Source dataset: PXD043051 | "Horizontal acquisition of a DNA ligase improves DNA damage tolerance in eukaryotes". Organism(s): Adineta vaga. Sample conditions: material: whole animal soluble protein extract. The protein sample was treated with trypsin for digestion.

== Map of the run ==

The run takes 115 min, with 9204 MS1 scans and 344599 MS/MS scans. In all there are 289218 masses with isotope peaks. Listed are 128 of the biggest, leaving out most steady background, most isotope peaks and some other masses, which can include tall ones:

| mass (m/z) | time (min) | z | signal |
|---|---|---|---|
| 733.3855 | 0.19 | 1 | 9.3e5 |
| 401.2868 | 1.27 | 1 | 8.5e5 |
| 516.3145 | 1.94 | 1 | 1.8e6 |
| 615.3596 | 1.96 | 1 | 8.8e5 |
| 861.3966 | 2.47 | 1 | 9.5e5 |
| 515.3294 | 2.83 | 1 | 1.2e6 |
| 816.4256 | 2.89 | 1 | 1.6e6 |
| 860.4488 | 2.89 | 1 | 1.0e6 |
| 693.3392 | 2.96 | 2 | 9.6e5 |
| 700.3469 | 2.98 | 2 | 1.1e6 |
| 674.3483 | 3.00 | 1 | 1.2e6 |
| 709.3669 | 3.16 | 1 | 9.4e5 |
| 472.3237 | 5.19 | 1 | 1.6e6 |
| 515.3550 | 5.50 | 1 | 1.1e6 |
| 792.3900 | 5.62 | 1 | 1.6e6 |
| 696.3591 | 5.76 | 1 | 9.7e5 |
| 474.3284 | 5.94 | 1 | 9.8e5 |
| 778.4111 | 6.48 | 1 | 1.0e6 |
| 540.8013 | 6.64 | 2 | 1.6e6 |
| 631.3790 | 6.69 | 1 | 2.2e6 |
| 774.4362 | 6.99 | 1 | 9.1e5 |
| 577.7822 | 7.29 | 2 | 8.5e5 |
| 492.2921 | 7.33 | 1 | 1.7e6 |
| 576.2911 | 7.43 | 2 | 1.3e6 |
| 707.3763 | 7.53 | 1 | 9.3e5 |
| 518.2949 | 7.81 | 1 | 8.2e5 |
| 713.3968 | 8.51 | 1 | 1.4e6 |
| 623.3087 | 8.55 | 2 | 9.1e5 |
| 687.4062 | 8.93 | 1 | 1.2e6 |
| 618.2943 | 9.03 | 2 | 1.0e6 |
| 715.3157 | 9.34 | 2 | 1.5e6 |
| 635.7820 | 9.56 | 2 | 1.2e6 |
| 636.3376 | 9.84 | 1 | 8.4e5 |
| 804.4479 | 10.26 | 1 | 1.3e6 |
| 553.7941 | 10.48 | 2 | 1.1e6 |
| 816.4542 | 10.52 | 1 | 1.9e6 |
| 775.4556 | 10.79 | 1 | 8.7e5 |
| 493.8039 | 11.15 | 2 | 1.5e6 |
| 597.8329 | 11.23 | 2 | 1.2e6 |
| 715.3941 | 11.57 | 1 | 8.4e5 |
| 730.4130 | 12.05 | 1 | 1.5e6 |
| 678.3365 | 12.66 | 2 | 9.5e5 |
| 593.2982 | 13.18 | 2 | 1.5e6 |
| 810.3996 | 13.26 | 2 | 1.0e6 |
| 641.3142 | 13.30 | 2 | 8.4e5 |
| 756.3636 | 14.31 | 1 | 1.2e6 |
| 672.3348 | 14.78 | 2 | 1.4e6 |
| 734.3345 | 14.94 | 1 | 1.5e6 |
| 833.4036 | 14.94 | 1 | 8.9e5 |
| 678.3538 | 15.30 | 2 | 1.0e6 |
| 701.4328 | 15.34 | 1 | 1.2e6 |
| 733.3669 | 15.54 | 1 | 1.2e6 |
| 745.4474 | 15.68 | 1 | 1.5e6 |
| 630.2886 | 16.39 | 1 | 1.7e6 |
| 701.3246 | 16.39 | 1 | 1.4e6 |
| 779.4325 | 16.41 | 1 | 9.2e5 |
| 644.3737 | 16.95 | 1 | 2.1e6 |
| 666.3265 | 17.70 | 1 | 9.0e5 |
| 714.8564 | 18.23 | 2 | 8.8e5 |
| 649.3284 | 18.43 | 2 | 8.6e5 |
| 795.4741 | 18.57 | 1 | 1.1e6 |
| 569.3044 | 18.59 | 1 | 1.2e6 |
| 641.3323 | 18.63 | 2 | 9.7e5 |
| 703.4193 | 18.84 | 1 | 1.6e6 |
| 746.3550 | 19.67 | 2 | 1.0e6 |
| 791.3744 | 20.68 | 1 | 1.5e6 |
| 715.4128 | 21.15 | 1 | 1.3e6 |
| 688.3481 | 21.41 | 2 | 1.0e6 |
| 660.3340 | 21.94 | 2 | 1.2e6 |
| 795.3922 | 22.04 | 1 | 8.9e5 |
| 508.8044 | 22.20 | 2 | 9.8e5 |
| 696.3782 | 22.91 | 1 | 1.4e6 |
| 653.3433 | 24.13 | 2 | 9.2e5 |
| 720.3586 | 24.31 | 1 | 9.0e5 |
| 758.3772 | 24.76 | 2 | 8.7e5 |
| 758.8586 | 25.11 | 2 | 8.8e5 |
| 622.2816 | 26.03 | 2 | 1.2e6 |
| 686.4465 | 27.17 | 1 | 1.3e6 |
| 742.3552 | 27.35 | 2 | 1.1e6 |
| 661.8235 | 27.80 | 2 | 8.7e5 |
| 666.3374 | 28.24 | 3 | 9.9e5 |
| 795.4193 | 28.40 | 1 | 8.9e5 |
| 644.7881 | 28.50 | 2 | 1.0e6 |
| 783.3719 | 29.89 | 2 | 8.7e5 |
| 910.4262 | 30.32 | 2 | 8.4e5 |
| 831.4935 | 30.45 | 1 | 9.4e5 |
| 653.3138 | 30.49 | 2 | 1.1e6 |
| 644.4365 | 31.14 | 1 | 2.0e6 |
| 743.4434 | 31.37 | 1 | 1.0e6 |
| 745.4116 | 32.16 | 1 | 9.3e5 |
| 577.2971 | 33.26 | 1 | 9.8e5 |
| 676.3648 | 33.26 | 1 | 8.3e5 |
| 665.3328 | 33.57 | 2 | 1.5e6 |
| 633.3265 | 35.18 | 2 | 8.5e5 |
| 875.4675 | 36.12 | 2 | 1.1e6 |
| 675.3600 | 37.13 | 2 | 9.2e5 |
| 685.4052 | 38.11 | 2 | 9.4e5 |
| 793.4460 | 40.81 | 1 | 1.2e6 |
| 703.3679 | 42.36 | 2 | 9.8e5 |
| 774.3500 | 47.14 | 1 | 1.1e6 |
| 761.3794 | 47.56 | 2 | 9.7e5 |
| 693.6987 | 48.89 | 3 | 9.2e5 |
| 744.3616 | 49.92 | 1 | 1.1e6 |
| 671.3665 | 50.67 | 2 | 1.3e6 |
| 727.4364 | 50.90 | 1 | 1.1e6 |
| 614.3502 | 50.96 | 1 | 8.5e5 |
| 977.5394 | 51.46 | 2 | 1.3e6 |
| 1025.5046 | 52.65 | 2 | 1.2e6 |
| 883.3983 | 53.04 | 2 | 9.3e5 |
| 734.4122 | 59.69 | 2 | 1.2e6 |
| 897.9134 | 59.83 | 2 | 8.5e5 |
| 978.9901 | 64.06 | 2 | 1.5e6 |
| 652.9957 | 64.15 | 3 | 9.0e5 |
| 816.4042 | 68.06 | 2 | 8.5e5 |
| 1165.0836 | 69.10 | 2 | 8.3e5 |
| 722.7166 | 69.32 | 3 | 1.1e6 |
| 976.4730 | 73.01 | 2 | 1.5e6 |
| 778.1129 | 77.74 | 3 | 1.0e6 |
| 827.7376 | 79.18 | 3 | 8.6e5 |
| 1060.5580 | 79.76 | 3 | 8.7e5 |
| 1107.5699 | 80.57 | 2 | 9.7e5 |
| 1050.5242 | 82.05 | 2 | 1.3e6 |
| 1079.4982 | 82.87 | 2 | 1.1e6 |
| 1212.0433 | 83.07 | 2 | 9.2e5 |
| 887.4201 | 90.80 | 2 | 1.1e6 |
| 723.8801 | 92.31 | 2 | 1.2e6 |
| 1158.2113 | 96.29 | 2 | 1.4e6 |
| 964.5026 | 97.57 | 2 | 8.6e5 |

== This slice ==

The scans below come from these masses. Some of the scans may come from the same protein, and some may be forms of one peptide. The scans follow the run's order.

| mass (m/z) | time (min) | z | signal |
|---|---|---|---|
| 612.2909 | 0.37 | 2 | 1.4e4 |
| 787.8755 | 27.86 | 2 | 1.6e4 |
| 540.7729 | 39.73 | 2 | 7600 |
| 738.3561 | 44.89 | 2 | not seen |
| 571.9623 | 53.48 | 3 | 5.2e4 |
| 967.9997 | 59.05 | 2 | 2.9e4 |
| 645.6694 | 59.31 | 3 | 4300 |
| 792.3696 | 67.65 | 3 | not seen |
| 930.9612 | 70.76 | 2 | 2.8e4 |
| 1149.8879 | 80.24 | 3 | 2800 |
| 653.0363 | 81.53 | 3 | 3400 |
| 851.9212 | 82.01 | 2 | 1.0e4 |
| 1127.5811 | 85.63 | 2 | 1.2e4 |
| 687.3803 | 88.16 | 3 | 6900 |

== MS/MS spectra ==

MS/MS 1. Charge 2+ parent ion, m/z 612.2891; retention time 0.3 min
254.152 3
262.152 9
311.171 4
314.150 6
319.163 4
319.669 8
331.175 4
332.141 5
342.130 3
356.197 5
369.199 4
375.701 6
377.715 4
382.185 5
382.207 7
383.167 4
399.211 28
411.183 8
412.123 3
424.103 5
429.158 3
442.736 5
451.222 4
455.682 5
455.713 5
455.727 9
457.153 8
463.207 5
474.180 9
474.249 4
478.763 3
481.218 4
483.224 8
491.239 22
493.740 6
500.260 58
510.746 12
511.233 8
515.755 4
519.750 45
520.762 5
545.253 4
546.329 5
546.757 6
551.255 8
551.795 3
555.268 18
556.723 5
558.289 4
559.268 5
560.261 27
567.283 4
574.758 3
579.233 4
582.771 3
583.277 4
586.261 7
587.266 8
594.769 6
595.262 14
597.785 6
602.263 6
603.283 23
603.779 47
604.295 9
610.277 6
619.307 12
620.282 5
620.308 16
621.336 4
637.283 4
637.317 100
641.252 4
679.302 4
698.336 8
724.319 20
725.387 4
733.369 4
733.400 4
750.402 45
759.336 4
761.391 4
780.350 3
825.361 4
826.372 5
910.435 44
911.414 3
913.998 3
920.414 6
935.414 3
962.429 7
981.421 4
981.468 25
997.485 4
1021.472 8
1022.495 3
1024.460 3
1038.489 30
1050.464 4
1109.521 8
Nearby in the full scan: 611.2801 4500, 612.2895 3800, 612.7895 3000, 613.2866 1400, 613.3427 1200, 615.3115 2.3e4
Peptide: NAGAC(cam)IHTHSR
Probability correct: 99%
From: Probable methylthioribulose-1-phosphate dehydratase (IZO911_LOCUS19661, A0A814PMC0, Adineta steineri)
Interpreted peaks: y5+ = 637.317 | y4+ = 500.260 | parent-NH3++ = 603.779 | y6+ = 750.402 | y9++ = 519.750 | y7+ = 910.435 | y9+ = 1038.489 | y3+ = 399.211 | y8+ = 981.468 | parent-H2O++ = 603.283 | y8++ = 491.239 | b7+ = 724.319 | y10++ = 555.268 | y9-H2O++ = 510.746 | y5-H2O+ = 619.307 | y2+ = 262.152 | b5+ = 474.180 | y9-NH3+ = 1021.472 | int. C(cam)IH = 411.183 | b6+ = 587.266 | y9-NH3++ = 511.233 | y10+ = 1109.521 | y4-NH3+ = 483.224 | b5-NH3+ = 457.153 | b9+ = 962.429 | b4+ = 314.150 | y10-NH3++ = 546.757 | y6++ = 375.701 | y7++ = 455.713 | y5-NH3+ = 620.282 | y3-NH3+ = 382.185 | int. HTHS = 463.207 | a6+ = 559.268 | y5++ = 319.163 | y6-NH3+ = 733.369 | b8+ = 825.361

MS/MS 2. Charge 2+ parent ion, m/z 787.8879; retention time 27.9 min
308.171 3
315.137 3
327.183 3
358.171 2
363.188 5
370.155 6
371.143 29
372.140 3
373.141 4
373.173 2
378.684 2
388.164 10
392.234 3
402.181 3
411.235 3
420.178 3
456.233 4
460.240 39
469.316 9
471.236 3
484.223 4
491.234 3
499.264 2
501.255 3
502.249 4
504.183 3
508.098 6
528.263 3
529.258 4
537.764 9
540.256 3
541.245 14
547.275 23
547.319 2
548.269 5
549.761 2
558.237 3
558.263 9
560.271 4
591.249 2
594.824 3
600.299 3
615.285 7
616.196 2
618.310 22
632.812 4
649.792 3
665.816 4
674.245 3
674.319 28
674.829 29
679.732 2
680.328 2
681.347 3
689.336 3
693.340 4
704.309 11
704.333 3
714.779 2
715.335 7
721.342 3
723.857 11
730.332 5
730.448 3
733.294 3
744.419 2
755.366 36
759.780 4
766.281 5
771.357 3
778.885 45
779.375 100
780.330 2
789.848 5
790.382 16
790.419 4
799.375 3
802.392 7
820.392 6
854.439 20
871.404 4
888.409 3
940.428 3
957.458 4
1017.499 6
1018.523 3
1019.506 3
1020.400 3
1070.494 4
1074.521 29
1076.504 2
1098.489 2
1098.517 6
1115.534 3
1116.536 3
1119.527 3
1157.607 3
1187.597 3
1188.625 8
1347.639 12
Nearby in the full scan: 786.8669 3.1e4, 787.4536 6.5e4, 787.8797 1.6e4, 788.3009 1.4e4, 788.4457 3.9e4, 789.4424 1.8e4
Peptide: none found

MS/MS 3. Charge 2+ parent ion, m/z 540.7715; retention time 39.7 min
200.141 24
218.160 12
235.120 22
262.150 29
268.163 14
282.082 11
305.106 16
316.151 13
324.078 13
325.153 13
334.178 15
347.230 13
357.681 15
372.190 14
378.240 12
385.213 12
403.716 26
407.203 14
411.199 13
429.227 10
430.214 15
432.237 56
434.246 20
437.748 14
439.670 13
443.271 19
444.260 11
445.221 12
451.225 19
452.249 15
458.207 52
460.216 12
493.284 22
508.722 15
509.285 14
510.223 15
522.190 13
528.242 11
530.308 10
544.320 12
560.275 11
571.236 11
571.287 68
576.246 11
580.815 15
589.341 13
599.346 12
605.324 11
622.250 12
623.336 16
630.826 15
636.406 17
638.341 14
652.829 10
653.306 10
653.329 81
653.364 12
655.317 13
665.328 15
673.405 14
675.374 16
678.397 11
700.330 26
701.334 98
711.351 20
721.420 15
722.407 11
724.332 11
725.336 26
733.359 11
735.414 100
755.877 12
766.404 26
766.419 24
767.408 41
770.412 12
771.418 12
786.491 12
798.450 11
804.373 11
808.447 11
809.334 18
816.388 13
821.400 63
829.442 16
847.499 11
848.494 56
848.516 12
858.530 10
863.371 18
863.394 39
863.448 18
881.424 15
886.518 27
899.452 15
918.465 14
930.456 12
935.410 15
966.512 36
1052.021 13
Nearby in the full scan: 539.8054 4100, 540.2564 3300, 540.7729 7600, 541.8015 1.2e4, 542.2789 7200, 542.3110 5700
Peptide: no reliable match

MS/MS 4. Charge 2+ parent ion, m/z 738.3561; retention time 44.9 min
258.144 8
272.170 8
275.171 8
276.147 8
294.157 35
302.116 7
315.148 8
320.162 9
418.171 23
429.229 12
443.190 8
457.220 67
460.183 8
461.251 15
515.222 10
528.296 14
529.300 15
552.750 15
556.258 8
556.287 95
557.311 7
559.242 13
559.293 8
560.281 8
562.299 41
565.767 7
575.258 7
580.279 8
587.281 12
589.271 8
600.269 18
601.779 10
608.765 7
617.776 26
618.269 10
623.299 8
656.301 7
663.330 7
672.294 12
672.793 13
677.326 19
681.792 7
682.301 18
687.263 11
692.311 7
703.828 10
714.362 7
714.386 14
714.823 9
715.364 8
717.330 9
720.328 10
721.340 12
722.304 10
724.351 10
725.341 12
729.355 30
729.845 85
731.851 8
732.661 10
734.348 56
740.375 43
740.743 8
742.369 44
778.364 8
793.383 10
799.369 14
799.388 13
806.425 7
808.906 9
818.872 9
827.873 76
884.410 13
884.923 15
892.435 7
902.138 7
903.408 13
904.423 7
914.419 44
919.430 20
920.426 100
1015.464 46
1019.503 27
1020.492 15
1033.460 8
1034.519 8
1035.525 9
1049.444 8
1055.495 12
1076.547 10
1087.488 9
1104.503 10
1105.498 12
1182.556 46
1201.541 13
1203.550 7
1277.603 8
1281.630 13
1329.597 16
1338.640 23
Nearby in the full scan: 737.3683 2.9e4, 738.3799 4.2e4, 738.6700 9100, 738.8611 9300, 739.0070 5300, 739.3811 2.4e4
Peptide: HGVYVWGDTWQK
Probability correct: 99%
From: Probable methylthioribulose-1-phosphate dehydratase (IZO911_LOCUS19661, A0A814PMC0, Adineta steineri)
Interpreted peaks: y7+ = 920.426 | b5+ = 556.287 | parent-NH3++ = 729.845 | b4+ = 457.220 | y6+ = 734.348 | y9+ = 1182.556 | b9+ = 1015.464 | b8+ = 914.419 | b6+ = 742.369 | y4+ = 562.299 | b3+ = 294.157 | parent-H2O++ = 729.355 | y8+ = 1019.503 | y11+ = 1338.640 | y5+ = 677.326 | b11+ = 1329.597 | y3+ = 461.251 | a5+ = 528.296 | y7-NH3+ = 903.408 | b7+ = 799.388 | b10+ = 1201.541 | y10+ = 1281.630 | b6-H2O+ = 724.351 | int. GVY = 320.162 | y2+ = 275.171 | b3-H2O+ = 276.147 | y2-NH3+ = 258.144 | int. WQ = 315.148 | int. WGDT = 460.183 | b11-H2O++ = 656.301

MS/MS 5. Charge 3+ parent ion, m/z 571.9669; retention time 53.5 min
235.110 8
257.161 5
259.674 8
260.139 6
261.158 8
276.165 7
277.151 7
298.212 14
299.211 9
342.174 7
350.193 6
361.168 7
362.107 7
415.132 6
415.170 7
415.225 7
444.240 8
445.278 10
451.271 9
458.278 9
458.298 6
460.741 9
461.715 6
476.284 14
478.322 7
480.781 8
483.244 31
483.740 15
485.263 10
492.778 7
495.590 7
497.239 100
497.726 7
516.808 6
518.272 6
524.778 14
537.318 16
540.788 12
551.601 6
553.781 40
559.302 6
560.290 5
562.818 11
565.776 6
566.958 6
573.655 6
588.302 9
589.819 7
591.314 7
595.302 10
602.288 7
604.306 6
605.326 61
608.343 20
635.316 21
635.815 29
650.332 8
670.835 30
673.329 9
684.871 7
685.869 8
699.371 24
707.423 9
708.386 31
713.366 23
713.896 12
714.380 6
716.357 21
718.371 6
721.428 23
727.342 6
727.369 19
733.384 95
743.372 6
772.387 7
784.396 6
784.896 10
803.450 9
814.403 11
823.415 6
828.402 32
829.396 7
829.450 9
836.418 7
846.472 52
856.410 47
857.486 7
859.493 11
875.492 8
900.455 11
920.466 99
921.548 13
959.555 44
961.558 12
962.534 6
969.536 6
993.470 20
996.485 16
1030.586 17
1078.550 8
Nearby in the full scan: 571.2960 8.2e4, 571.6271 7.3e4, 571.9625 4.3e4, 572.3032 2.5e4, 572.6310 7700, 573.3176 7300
Peptide: TWRPWEHIYALNK
Probability correct: 99%
From: Androglobin (XAT740_LOCUS15515, A0A814K2Z2, Adineta ricciae)
Interpreted peaks: b7++ = 497.239 | b6+ = 856.410 | b8++ = 553.781 | b10++ = 670.835 | b9++ isotope = 635.815 | a5+ = 699.371 | y6+ = 721.428 | b9++ = 635.316 | b7+ = 993.470 | y5+ = 608.343 | b5+ = 727.369 | y11++ = 713.896 | b12++ isotope = 784.896 | y8-H2O++ = 485.263 | y4+ = 445.278 | y2+ = 261.158 | b3+ = 444.240 | y5-NH3+ = 591.314 | a2+ = 260.139 | b11-H2O++ = 718.371 | b12++ = 784.396

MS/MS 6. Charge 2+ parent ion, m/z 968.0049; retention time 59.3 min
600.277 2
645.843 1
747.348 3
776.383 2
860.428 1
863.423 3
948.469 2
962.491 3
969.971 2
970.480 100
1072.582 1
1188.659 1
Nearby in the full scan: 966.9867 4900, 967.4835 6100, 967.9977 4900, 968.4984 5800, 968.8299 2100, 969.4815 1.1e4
Peptide: LGEYHFLLVSPTSQSTR
Probability correct: 90%
From: Uncharacterized protein (IZO911_LOCUS20381, A0A814KN74, Adineta steineri)
Interpreted peaks: y8+ = 863.423 | y9+ = 962.491 | b6+ = 747.348 | b5+ = 600.277 | y7+ = 776.383 | y11+ = 1188.659 | b9+ = 1072.582 | b7+ = 860.428

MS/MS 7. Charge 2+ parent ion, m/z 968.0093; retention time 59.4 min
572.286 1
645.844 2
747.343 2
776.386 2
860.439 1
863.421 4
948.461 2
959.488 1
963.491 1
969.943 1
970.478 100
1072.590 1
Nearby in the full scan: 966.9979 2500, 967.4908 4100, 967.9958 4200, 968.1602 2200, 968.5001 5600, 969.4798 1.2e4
The same precursor as scan 6 and at about the same time. The peaks in common include scan 6's b6+, b7+, b9+, y7+ and y8+.
Peptide: LGEYHFLLVSPTSQSTR
Probability correct: 90%
From: Uncharacterized protein (IZO911_LOCUS20381, A0A814KN74, Adineta steineri)
Interpreted peaks: y8+ = 863.421 | b6+ = 747.343 | y7+ = 776.386 | b9+ = 1072.590 | b7+ = 860.439 | parent-NH3++ = 959.488

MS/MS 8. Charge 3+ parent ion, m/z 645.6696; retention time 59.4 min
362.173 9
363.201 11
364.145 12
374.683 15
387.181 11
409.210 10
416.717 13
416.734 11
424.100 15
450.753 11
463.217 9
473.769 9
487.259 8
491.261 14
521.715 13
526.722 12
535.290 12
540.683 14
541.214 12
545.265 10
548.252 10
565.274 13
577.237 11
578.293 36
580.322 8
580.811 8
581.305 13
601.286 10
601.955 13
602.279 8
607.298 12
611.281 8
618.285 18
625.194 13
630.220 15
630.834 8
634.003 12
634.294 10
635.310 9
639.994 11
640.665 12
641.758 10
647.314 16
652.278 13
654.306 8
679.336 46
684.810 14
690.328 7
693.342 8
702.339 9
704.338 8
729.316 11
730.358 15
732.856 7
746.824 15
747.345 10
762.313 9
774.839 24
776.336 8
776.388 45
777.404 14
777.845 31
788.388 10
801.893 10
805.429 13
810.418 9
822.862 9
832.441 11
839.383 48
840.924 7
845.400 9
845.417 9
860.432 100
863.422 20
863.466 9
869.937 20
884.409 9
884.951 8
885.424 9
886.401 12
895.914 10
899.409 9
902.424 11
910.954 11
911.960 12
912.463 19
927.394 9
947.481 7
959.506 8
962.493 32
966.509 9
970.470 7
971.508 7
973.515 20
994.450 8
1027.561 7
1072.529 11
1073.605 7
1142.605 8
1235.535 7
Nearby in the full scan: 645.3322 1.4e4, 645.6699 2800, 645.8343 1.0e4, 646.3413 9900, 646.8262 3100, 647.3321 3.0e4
Same neutral mass as scan 6, at another charge and at about the same time. Recurring here: that scan's b6+, b7+, y7+, y8+ and y9+.
Peptide: LGEYHFLLVSPTSQSTR
Probability correct: 99%
From: Uncharacterized protein (IZO911_LOCUS20381, A0A814KN74, Adineta steineri)
Interpreted peaks: b7+ = 860.432 | y6+ = 679.336 | y7+ = 776.388 | y5+ = 578.293 | y9+ = 962.493 | y8+ = 863.422 | b8+ = 973.515 | y4+ = 491.261 | parent-NH3+++ = 639.994 | a7+ = 832.441 | y3+ = 363.201 | int. EYHF = 577.237 | b6+ = 747.345 | b4+ = 463.217 | y8-H2O+ = 845.417 | b8++ = 487.259 | b10++ = 580.322 | int. PTSQST = 602.279

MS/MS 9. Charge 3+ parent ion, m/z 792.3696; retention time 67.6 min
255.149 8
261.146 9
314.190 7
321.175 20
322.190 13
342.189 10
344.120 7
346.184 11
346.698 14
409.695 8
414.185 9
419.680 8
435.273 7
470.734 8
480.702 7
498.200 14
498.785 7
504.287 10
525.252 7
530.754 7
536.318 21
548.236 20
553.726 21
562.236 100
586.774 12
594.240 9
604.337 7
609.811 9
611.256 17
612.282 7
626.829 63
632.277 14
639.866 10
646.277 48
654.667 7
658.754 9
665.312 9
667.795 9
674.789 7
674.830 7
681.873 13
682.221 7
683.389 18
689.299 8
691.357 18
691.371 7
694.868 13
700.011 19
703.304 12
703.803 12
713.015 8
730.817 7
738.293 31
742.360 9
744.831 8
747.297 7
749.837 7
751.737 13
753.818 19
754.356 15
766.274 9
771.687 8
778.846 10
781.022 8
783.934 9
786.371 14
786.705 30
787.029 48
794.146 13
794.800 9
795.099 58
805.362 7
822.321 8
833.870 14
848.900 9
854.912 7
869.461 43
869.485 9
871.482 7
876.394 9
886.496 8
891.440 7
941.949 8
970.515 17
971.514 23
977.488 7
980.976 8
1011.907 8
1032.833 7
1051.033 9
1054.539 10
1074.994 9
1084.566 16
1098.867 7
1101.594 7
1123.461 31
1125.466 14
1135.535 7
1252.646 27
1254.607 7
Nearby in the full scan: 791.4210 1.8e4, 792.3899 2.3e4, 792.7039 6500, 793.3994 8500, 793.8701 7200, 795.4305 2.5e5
Peptide: DYHGQHQEQPANTWFTLFR
Probability correct: 99%
From: Androglobin (XAT740_LOCUS15515, A0A814K2Z2, Adineta ricciae)
Interpreted peaks: b9++ = 562.236 | y10++ = 626.829 | b11++ = 646.277 | y6+ = 869.461 | b9+ = 1123.461 | b6+ = 738.293 | parent-NH3+++ = 786.705 | y10+ = 1252.646 | b9-NH3++ = 553.726 | y4+ = 536.318 | b13++ = 753.818 | y5+ = 683.389 | y7+ = 970.515 | y8+ = 1084.566 | b8++ = 498.200 | parent-H2O+++ = 786.371 | y2+ = 322.190 | b12++ isotope = 703.803 | b12++ = 703.304 | b13-H2O++ = 744.831 | y3+ = 435.273

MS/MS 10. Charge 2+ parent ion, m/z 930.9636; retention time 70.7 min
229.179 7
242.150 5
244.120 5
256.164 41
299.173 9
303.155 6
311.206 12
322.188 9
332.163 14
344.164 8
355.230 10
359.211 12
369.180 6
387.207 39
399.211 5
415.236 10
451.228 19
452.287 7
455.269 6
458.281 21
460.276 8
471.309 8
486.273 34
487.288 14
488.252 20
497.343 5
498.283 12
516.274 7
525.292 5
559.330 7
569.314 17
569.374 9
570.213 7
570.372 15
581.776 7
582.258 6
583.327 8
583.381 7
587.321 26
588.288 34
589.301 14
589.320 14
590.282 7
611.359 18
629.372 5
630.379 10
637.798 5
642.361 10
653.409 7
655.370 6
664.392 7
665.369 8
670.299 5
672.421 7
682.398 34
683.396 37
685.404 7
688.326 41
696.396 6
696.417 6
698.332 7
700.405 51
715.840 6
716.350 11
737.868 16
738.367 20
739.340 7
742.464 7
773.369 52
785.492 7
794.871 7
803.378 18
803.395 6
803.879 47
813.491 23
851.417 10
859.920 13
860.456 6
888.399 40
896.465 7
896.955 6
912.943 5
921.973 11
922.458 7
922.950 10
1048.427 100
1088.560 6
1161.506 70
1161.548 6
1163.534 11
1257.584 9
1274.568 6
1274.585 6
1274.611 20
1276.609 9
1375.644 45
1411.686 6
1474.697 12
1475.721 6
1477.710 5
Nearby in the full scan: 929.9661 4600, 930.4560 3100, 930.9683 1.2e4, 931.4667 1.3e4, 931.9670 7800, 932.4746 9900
Peptide: AAVMVTLLC(pam)DGQHEFR
Probability correct: 25%
Could also be: other (prob. 75%)
From: Probable methylthioribulose-1-phosphate dehydratase (IZO911_LOCUS19661, A0A814PMC0, Adineta steineri), if the peptide is right
Interpreted peaks: y6+ = 773.369 | y7+ = 888.399 | y4+ = 588.288 | y3+ = 451.228 | y14++ = 859.920 | y5+ = 716.350 | y14-NH3++ = 851.417 | y2+ = 322.188 | y5-H2O+ = 698.332 | b10+ = 1088.560 | b3+ = 242.150

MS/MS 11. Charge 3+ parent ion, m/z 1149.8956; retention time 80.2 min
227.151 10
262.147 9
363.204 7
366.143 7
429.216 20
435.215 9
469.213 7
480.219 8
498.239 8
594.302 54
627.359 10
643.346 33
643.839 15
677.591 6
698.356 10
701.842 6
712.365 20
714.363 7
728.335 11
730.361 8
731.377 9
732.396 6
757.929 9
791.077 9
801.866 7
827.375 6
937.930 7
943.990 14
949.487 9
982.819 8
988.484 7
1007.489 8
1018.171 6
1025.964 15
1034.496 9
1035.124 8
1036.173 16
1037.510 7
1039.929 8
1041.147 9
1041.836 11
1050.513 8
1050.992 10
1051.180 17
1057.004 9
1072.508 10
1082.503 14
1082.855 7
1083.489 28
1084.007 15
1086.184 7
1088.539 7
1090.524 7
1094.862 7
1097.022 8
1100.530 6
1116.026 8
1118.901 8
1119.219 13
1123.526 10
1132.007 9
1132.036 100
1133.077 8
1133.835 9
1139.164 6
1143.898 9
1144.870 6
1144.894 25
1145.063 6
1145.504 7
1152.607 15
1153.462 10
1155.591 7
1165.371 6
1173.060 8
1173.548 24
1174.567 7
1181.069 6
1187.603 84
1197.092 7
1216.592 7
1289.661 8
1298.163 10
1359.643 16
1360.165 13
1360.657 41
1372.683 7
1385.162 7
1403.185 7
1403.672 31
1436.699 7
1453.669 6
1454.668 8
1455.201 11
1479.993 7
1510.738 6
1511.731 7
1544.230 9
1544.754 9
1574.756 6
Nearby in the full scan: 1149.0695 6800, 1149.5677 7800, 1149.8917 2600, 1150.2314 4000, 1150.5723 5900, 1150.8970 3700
Peptide: WIEITSPYINYPSPSALN(-nh3)MNIHTPPHGTASR
Probability correct: 15%
Could also be: WIEITSPYINYPSPSALNMN(-nh3)IHTPPHGTASR (prob. 15%); other (prob. 70%)
The peaks do not settle the modification site.
From: Androglobin (XAT740_LOCUS15515, A0A814K2Z2, Adineta ricciae), if the peptide is right
Interpreted peaks for the leading candidate: b5+ = 643.346 | b6-H2O+ = 712.365 | b3+ = 429.216 | y25++ = 1359.643 | y2+ = 262.147 | y20++ = 1034.496 | parent-H2O+++ = 1143.898 | b6+ = 730.361 | y21++ = 1116.026 | y22++ = 1173.060 | y26++ = 1403.185 | y11-H2O+ = 1155.591 | y27++ = 1453.669 | y29++ = 1574.756

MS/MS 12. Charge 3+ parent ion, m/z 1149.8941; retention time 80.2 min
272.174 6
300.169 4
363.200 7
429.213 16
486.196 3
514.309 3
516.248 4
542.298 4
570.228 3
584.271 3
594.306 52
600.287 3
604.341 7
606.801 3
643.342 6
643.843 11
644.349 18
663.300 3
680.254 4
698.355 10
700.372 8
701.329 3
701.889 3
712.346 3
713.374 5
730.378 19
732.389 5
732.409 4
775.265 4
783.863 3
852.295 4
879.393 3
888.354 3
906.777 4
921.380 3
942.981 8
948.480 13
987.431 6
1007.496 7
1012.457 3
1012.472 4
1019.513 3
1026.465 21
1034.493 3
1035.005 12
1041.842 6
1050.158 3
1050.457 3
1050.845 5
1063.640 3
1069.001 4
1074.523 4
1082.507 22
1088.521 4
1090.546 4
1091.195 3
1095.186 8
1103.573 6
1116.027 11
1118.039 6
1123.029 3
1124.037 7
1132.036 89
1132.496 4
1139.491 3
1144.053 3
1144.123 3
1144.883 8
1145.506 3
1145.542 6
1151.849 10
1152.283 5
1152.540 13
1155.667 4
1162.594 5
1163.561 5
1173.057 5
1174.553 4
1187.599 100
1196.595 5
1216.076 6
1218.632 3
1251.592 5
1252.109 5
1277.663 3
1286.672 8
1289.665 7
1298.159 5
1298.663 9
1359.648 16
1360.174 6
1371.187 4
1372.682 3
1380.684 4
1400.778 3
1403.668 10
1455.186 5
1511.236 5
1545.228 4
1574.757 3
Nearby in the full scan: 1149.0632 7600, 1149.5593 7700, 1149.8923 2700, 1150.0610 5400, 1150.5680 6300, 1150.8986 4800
Peptide: WIEITSPYINYPSPSALNMN(-nh3)IHTPPHGTASR
Probability correct: 25%
Could also be: WIEITSPYINYPSPSALN(-nh3)MNIHTPPHGTASR (prob. 5%); other (prob. 70%)
The peaks do not settle the modification site.
From: Androglobin (XAT740_LOCUS15515, A0A814K2Z2, Adineta ricciae), if the peptide is right
Interpreted peaks for the leading candidate: b6+ = 730.378 | b3+ = 429.213 | y25++ = 1359.648 | y21++ = 1116.027 | a2+ = 272.174 | b9+ = 1103.573 | b5+ = 643.342 | y22++ = 1173.057 | b4+ = 542.298 | b2+ = 300.169 | b11+ = 1380.684 | y29++ = 1574.757 | y20++ = 1034.493 | y13++ = 701.329

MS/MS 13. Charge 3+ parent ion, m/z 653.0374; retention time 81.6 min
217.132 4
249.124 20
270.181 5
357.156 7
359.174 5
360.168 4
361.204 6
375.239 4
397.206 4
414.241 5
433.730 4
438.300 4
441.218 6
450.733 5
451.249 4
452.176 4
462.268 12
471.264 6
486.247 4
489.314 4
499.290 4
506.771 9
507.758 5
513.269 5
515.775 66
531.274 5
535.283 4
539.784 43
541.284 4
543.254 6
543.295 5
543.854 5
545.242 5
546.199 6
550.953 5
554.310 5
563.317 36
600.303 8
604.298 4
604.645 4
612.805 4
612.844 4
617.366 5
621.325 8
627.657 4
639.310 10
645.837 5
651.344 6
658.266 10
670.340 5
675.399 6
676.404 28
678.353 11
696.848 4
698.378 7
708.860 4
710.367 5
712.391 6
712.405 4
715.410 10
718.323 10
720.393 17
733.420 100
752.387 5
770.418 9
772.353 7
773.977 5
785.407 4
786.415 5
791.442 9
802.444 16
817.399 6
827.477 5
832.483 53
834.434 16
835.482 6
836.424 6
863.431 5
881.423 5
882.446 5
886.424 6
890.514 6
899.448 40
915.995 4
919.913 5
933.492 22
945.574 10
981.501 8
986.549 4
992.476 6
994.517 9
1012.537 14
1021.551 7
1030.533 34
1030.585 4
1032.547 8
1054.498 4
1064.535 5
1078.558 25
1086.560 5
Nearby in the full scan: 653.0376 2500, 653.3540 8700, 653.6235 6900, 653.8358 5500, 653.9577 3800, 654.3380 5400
Peptide: ES(fo)LGKNIELIVGLTSLSR
Probability correct: 55%
Could also be: ESLGK(fo)NIELIVGLTSLSR (prob. 15%); (fo)-ESLGKNIELIVGLTSLSR (prob. 15%); other (prob. 15%)
The peaks do not settle the modification site.
From: Androglobin (XAT740_LOCUS15515, A0A814K2Z2, Adineta ricciae)
Interpreted peaks for the leading candidate: y7+ = 733.420 | y8+ = 832.483 | b8+ = 899.448 | y5+ = 563.317 | y6+ = 676.404 | b9+ = 1012.537 | y4+ = 462.268 | y9+ = 945.574 | b6-H2O+ = 639.310 | y7-H2O+ = 715.410 | b9++ = 506.771 | b9-H2O+ = 994.517 | b7+ = 770.418 | b8-H2O++ = 441.218 | b7-H2O+ = 752.387 | int. IVG = 270.181 | b8-H2O+ = 881.423 | b10-H2O++ = 554.310 | b11++ = 612.844 | y3+ = 375.239

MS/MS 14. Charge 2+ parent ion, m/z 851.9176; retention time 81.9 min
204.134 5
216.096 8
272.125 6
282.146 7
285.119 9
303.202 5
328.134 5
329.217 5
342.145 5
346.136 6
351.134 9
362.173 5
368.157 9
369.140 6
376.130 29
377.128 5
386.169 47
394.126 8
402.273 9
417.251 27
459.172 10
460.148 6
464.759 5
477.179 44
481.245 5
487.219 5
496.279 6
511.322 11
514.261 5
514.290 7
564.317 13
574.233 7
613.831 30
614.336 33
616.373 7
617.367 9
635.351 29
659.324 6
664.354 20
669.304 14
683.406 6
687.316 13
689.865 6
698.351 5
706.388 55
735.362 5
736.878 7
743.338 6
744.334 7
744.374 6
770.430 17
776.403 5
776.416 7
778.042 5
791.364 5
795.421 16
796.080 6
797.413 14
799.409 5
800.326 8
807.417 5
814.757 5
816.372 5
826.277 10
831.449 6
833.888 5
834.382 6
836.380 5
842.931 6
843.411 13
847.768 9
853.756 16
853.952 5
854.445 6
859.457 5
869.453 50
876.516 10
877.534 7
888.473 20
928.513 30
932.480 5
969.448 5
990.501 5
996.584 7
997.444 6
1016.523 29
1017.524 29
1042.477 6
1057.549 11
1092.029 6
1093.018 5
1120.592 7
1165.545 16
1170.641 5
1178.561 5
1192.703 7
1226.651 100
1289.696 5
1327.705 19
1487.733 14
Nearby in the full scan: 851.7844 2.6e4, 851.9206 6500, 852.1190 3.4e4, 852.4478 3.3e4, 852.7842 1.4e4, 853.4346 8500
Peptide: SQC(cam)TPLFYAAFELR
Probability correct: 99%
From: Probable methylthioribulose-1-phosphate dehydratase (IZO911_LOCUS19661, A0A814PMC0, Adineta steineri)
Interpreted peaks: y10+ = 1226.651 | y6+ = 706.388 | y7+ = 869.453 | b4+ = 477.179 | y10++ isotope = 614.336 | y10++ = 613.831 | y8+ isotope = 1017.524 | y8+ = 1016.523 | b3+ = 376.130 | y5+ = 635.351 | y3+ = 417.251 | y11++ = 664.354 | y11+ = 1327.705 | y12+ = 1487.733 | b6-H2O+ = 669.304 | y4+ = 564.317 | b6+ = 687.316 | parent-NH3++ = 843.411 | b4-H2O+ = 459.172 | b2+ = 216.096 | b5+ = 574.233 | y12++ = 744.374 | b8+ = 997.444 | b7+ = 834.382 | b4-NH3+ = 460.148 | b7-H2O+ = 816.372 | y12-H2O++ = 735.362 | a8+ = 969.448
Another precursor seems to contribute: DDYTSDEFIDVVVGK (2+), giving y2+ = 204.134 | y3+ = 303.202 | b3+ = 394.126 | y4+ = 402.273 | b7+ = 826.277 | y8+ = 876.516 | y10+ = 1120.592

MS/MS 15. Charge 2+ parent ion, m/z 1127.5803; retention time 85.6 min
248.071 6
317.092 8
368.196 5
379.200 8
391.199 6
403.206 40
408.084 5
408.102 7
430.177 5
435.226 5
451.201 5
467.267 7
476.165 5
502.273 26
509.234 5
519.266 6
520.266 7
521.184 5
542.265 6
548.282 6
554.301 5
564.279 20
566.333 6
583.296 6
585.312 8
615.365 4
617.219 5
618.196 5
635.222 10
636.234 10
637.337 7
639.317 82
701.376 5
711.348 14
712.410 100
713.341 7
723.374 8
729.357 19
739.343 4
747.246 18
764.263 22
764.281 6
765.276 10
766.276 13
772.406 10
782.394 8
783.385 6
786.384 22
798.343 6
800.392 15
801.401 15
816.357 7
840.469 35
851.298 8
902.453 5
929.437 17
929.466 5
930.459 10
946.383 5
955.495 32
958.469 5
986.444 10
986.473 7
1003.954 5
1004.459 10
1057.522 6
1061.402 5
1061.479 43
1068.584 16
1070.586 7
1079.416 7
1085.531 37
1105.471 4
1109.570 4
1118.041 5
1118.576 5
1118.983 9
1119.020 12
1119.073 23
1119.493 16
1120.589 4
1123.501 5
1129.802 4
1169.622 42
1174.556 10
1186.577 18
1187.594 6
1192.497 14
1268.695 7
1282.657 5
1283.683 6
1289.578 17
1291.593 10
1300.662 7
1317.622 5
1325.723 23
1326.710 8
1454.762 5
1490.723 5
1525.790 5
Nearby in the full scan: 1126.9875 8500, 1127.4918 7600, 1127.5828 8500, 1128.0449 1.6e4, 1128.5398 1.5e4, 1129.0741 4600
Peptide: LGYTFFAEGVTLDQPLVNNR
Probability correct: 99%
From: Androglobin (XAT740_LOCUS15515, A0A814K2Z2, Adineta ricciae)
Interpreted peaks: y6+ = 712.410 | y10+ = 1169.622 | y3+ = 403.206 | b10+ = 1085.531 | y7+ = 840.469 | y8+ = 955.495 | y4+ = 502.273 | parent-NH3++ = 1119.073 | y12+ = 1325.723 | b5-H2O+ = 564.279 | b6+ = 729.357 | b11+ = 1186.577 | b8+ = 929.437 | y9+ = 1068.584 | b7+ isotope = 801.401 | b7+ = 800.392 | b6-H2O+ = 711.348 | a7+ = 772.406 | y10++ = 585.312 | b7-H2O+ = 782.394 | y11+ = 1268.695 | b9+ = 986.473 | parent-H2O++ = 1118.576 | b4+ = 435.226 | y13+ = 1454.762 | y14+ = 1525.790 | a9+ = 958.469 | y5+ = 615.365
Another precursor seems to contribute: SC(cam)C(cam)INESLDIGTM(ox)FPYMAK (2+), giving b2+ = 248.071 | b3+ = 408.102 | b4+ = 521.184 | b7+ = 851.298 | y8+ = 1004.459 | y9+ = 1061.479 | b9+ = 1079.416 | y10+ = 1174.556 | b10+ = 1192.497

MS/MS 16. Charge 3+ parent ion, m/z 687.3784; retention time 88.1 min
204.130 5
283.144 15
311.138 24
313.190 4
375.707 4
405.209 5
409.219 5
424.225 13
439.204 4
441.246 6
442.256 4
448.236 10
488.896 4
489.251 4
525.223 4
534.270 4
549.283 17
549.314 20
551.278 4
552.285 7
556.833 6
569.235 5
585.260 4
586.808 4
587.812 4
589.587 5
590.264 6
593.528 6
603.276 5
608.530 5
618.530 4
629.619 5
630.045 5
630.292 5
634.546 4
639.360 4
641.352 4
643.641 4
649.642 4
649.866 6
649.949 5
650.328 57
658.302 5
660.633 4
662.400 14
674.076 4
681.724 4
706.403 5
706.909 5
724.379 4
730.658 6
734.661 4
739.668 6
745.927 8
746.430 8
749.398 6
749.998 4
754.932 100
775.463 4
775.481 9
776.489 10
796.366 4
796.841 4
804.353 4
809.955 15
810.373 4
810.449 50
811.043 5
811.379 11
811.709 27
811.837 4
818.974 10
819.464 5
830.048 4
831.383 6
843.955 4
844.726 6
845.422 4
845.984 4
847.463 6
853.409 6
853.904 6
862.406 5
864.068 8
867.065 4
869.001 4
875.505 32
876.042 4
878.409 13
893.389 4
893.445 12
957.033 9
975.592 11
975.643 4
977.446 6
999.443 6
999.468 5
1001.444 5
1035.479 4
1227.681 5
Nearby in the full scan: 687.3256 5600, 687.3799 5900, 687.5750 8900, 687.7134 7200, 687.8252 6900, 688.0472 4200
Peptide: unknown

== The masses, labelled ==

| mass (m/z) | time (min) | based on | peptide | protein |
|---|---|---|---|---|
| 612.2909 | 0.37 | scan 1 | NAGAC(cam)IHTHSR | Probable methylthioribulose-1-phosphate dehydratase (A0A814PMC0) |
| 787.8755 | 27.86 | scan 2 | no label | - |
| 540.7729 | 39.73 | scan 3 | no label | - |
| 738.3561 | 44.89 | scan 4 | HGVYVWGDTWQK | Probable methylthioribulose-1-phosphate dehydratase (A0A814PMC0) |
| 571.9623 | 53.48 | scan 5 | TWRPWEHIYALNK | Androglobin (A0A814K2Z2) |
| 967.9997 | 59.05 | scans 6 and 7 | LGEYHFLLVSPTSQSTR | Uncharacterized protein (A0A814KN74) |
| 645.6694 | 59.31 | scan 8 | LGEYHFLLVSPTSQSTR | Uncharacterized protein (A0A814KN74) |
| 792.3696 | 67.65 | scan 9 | DYHGQHQEQPANTWFTLFR | Androglobin (A0A814K2Z2) |
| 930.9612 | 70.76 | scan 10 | AAVMVTLLC(pam)DGQHEFR (only a guess) | Probable methylthioribulose-1-phosphate dehydratase (A0A814PMC0), if the peptide is right |
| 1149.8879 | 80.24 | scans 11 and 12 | WIEITSPYINYPSPSALNMN(-nh3)IHTPPHGTASR (only a guess) | Androglobin (A0A814K2Z2), if the peptide is right |
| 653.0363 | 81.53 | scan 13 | ES(fo)LGKNIELIVGLTSLSR (site uncertain) | Androglobin (A0A814K2Z2) |
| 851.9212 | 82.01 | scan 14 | SQC(cam)TPLFYAAFELR | Probable methylthioribulose-1-phosphate dehydratase (A0A814PMC0) |
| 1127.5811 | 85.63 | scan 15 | LGYTFFAEGVTLDQPLVNNR | Androglobin (A0A814K2Z2) |
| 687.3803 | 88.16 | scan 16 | no label | - |

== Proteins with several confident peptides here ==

- Scans 1, 4 and 14: 3 peptides of Probable methylthioribulose-1-phosphate dehydratase (IZO911_LOCUS19661, A0A814PMC0, Adineta steineri). These scans cover residues 95-119 and 197-208 of its 245 residues. Scan 10 may belong here too.
- Scans 5, 9, 13 and 15: 4 peptides of Androglobin (XAT740_LOCUS15515, A0A814K2Z2, Adineta ricciae). These scans cover residues 220-232, 837-854, 1284-1302 and 1354-1373 of its 2005 residues. Scans 11 and 12 may belong here too.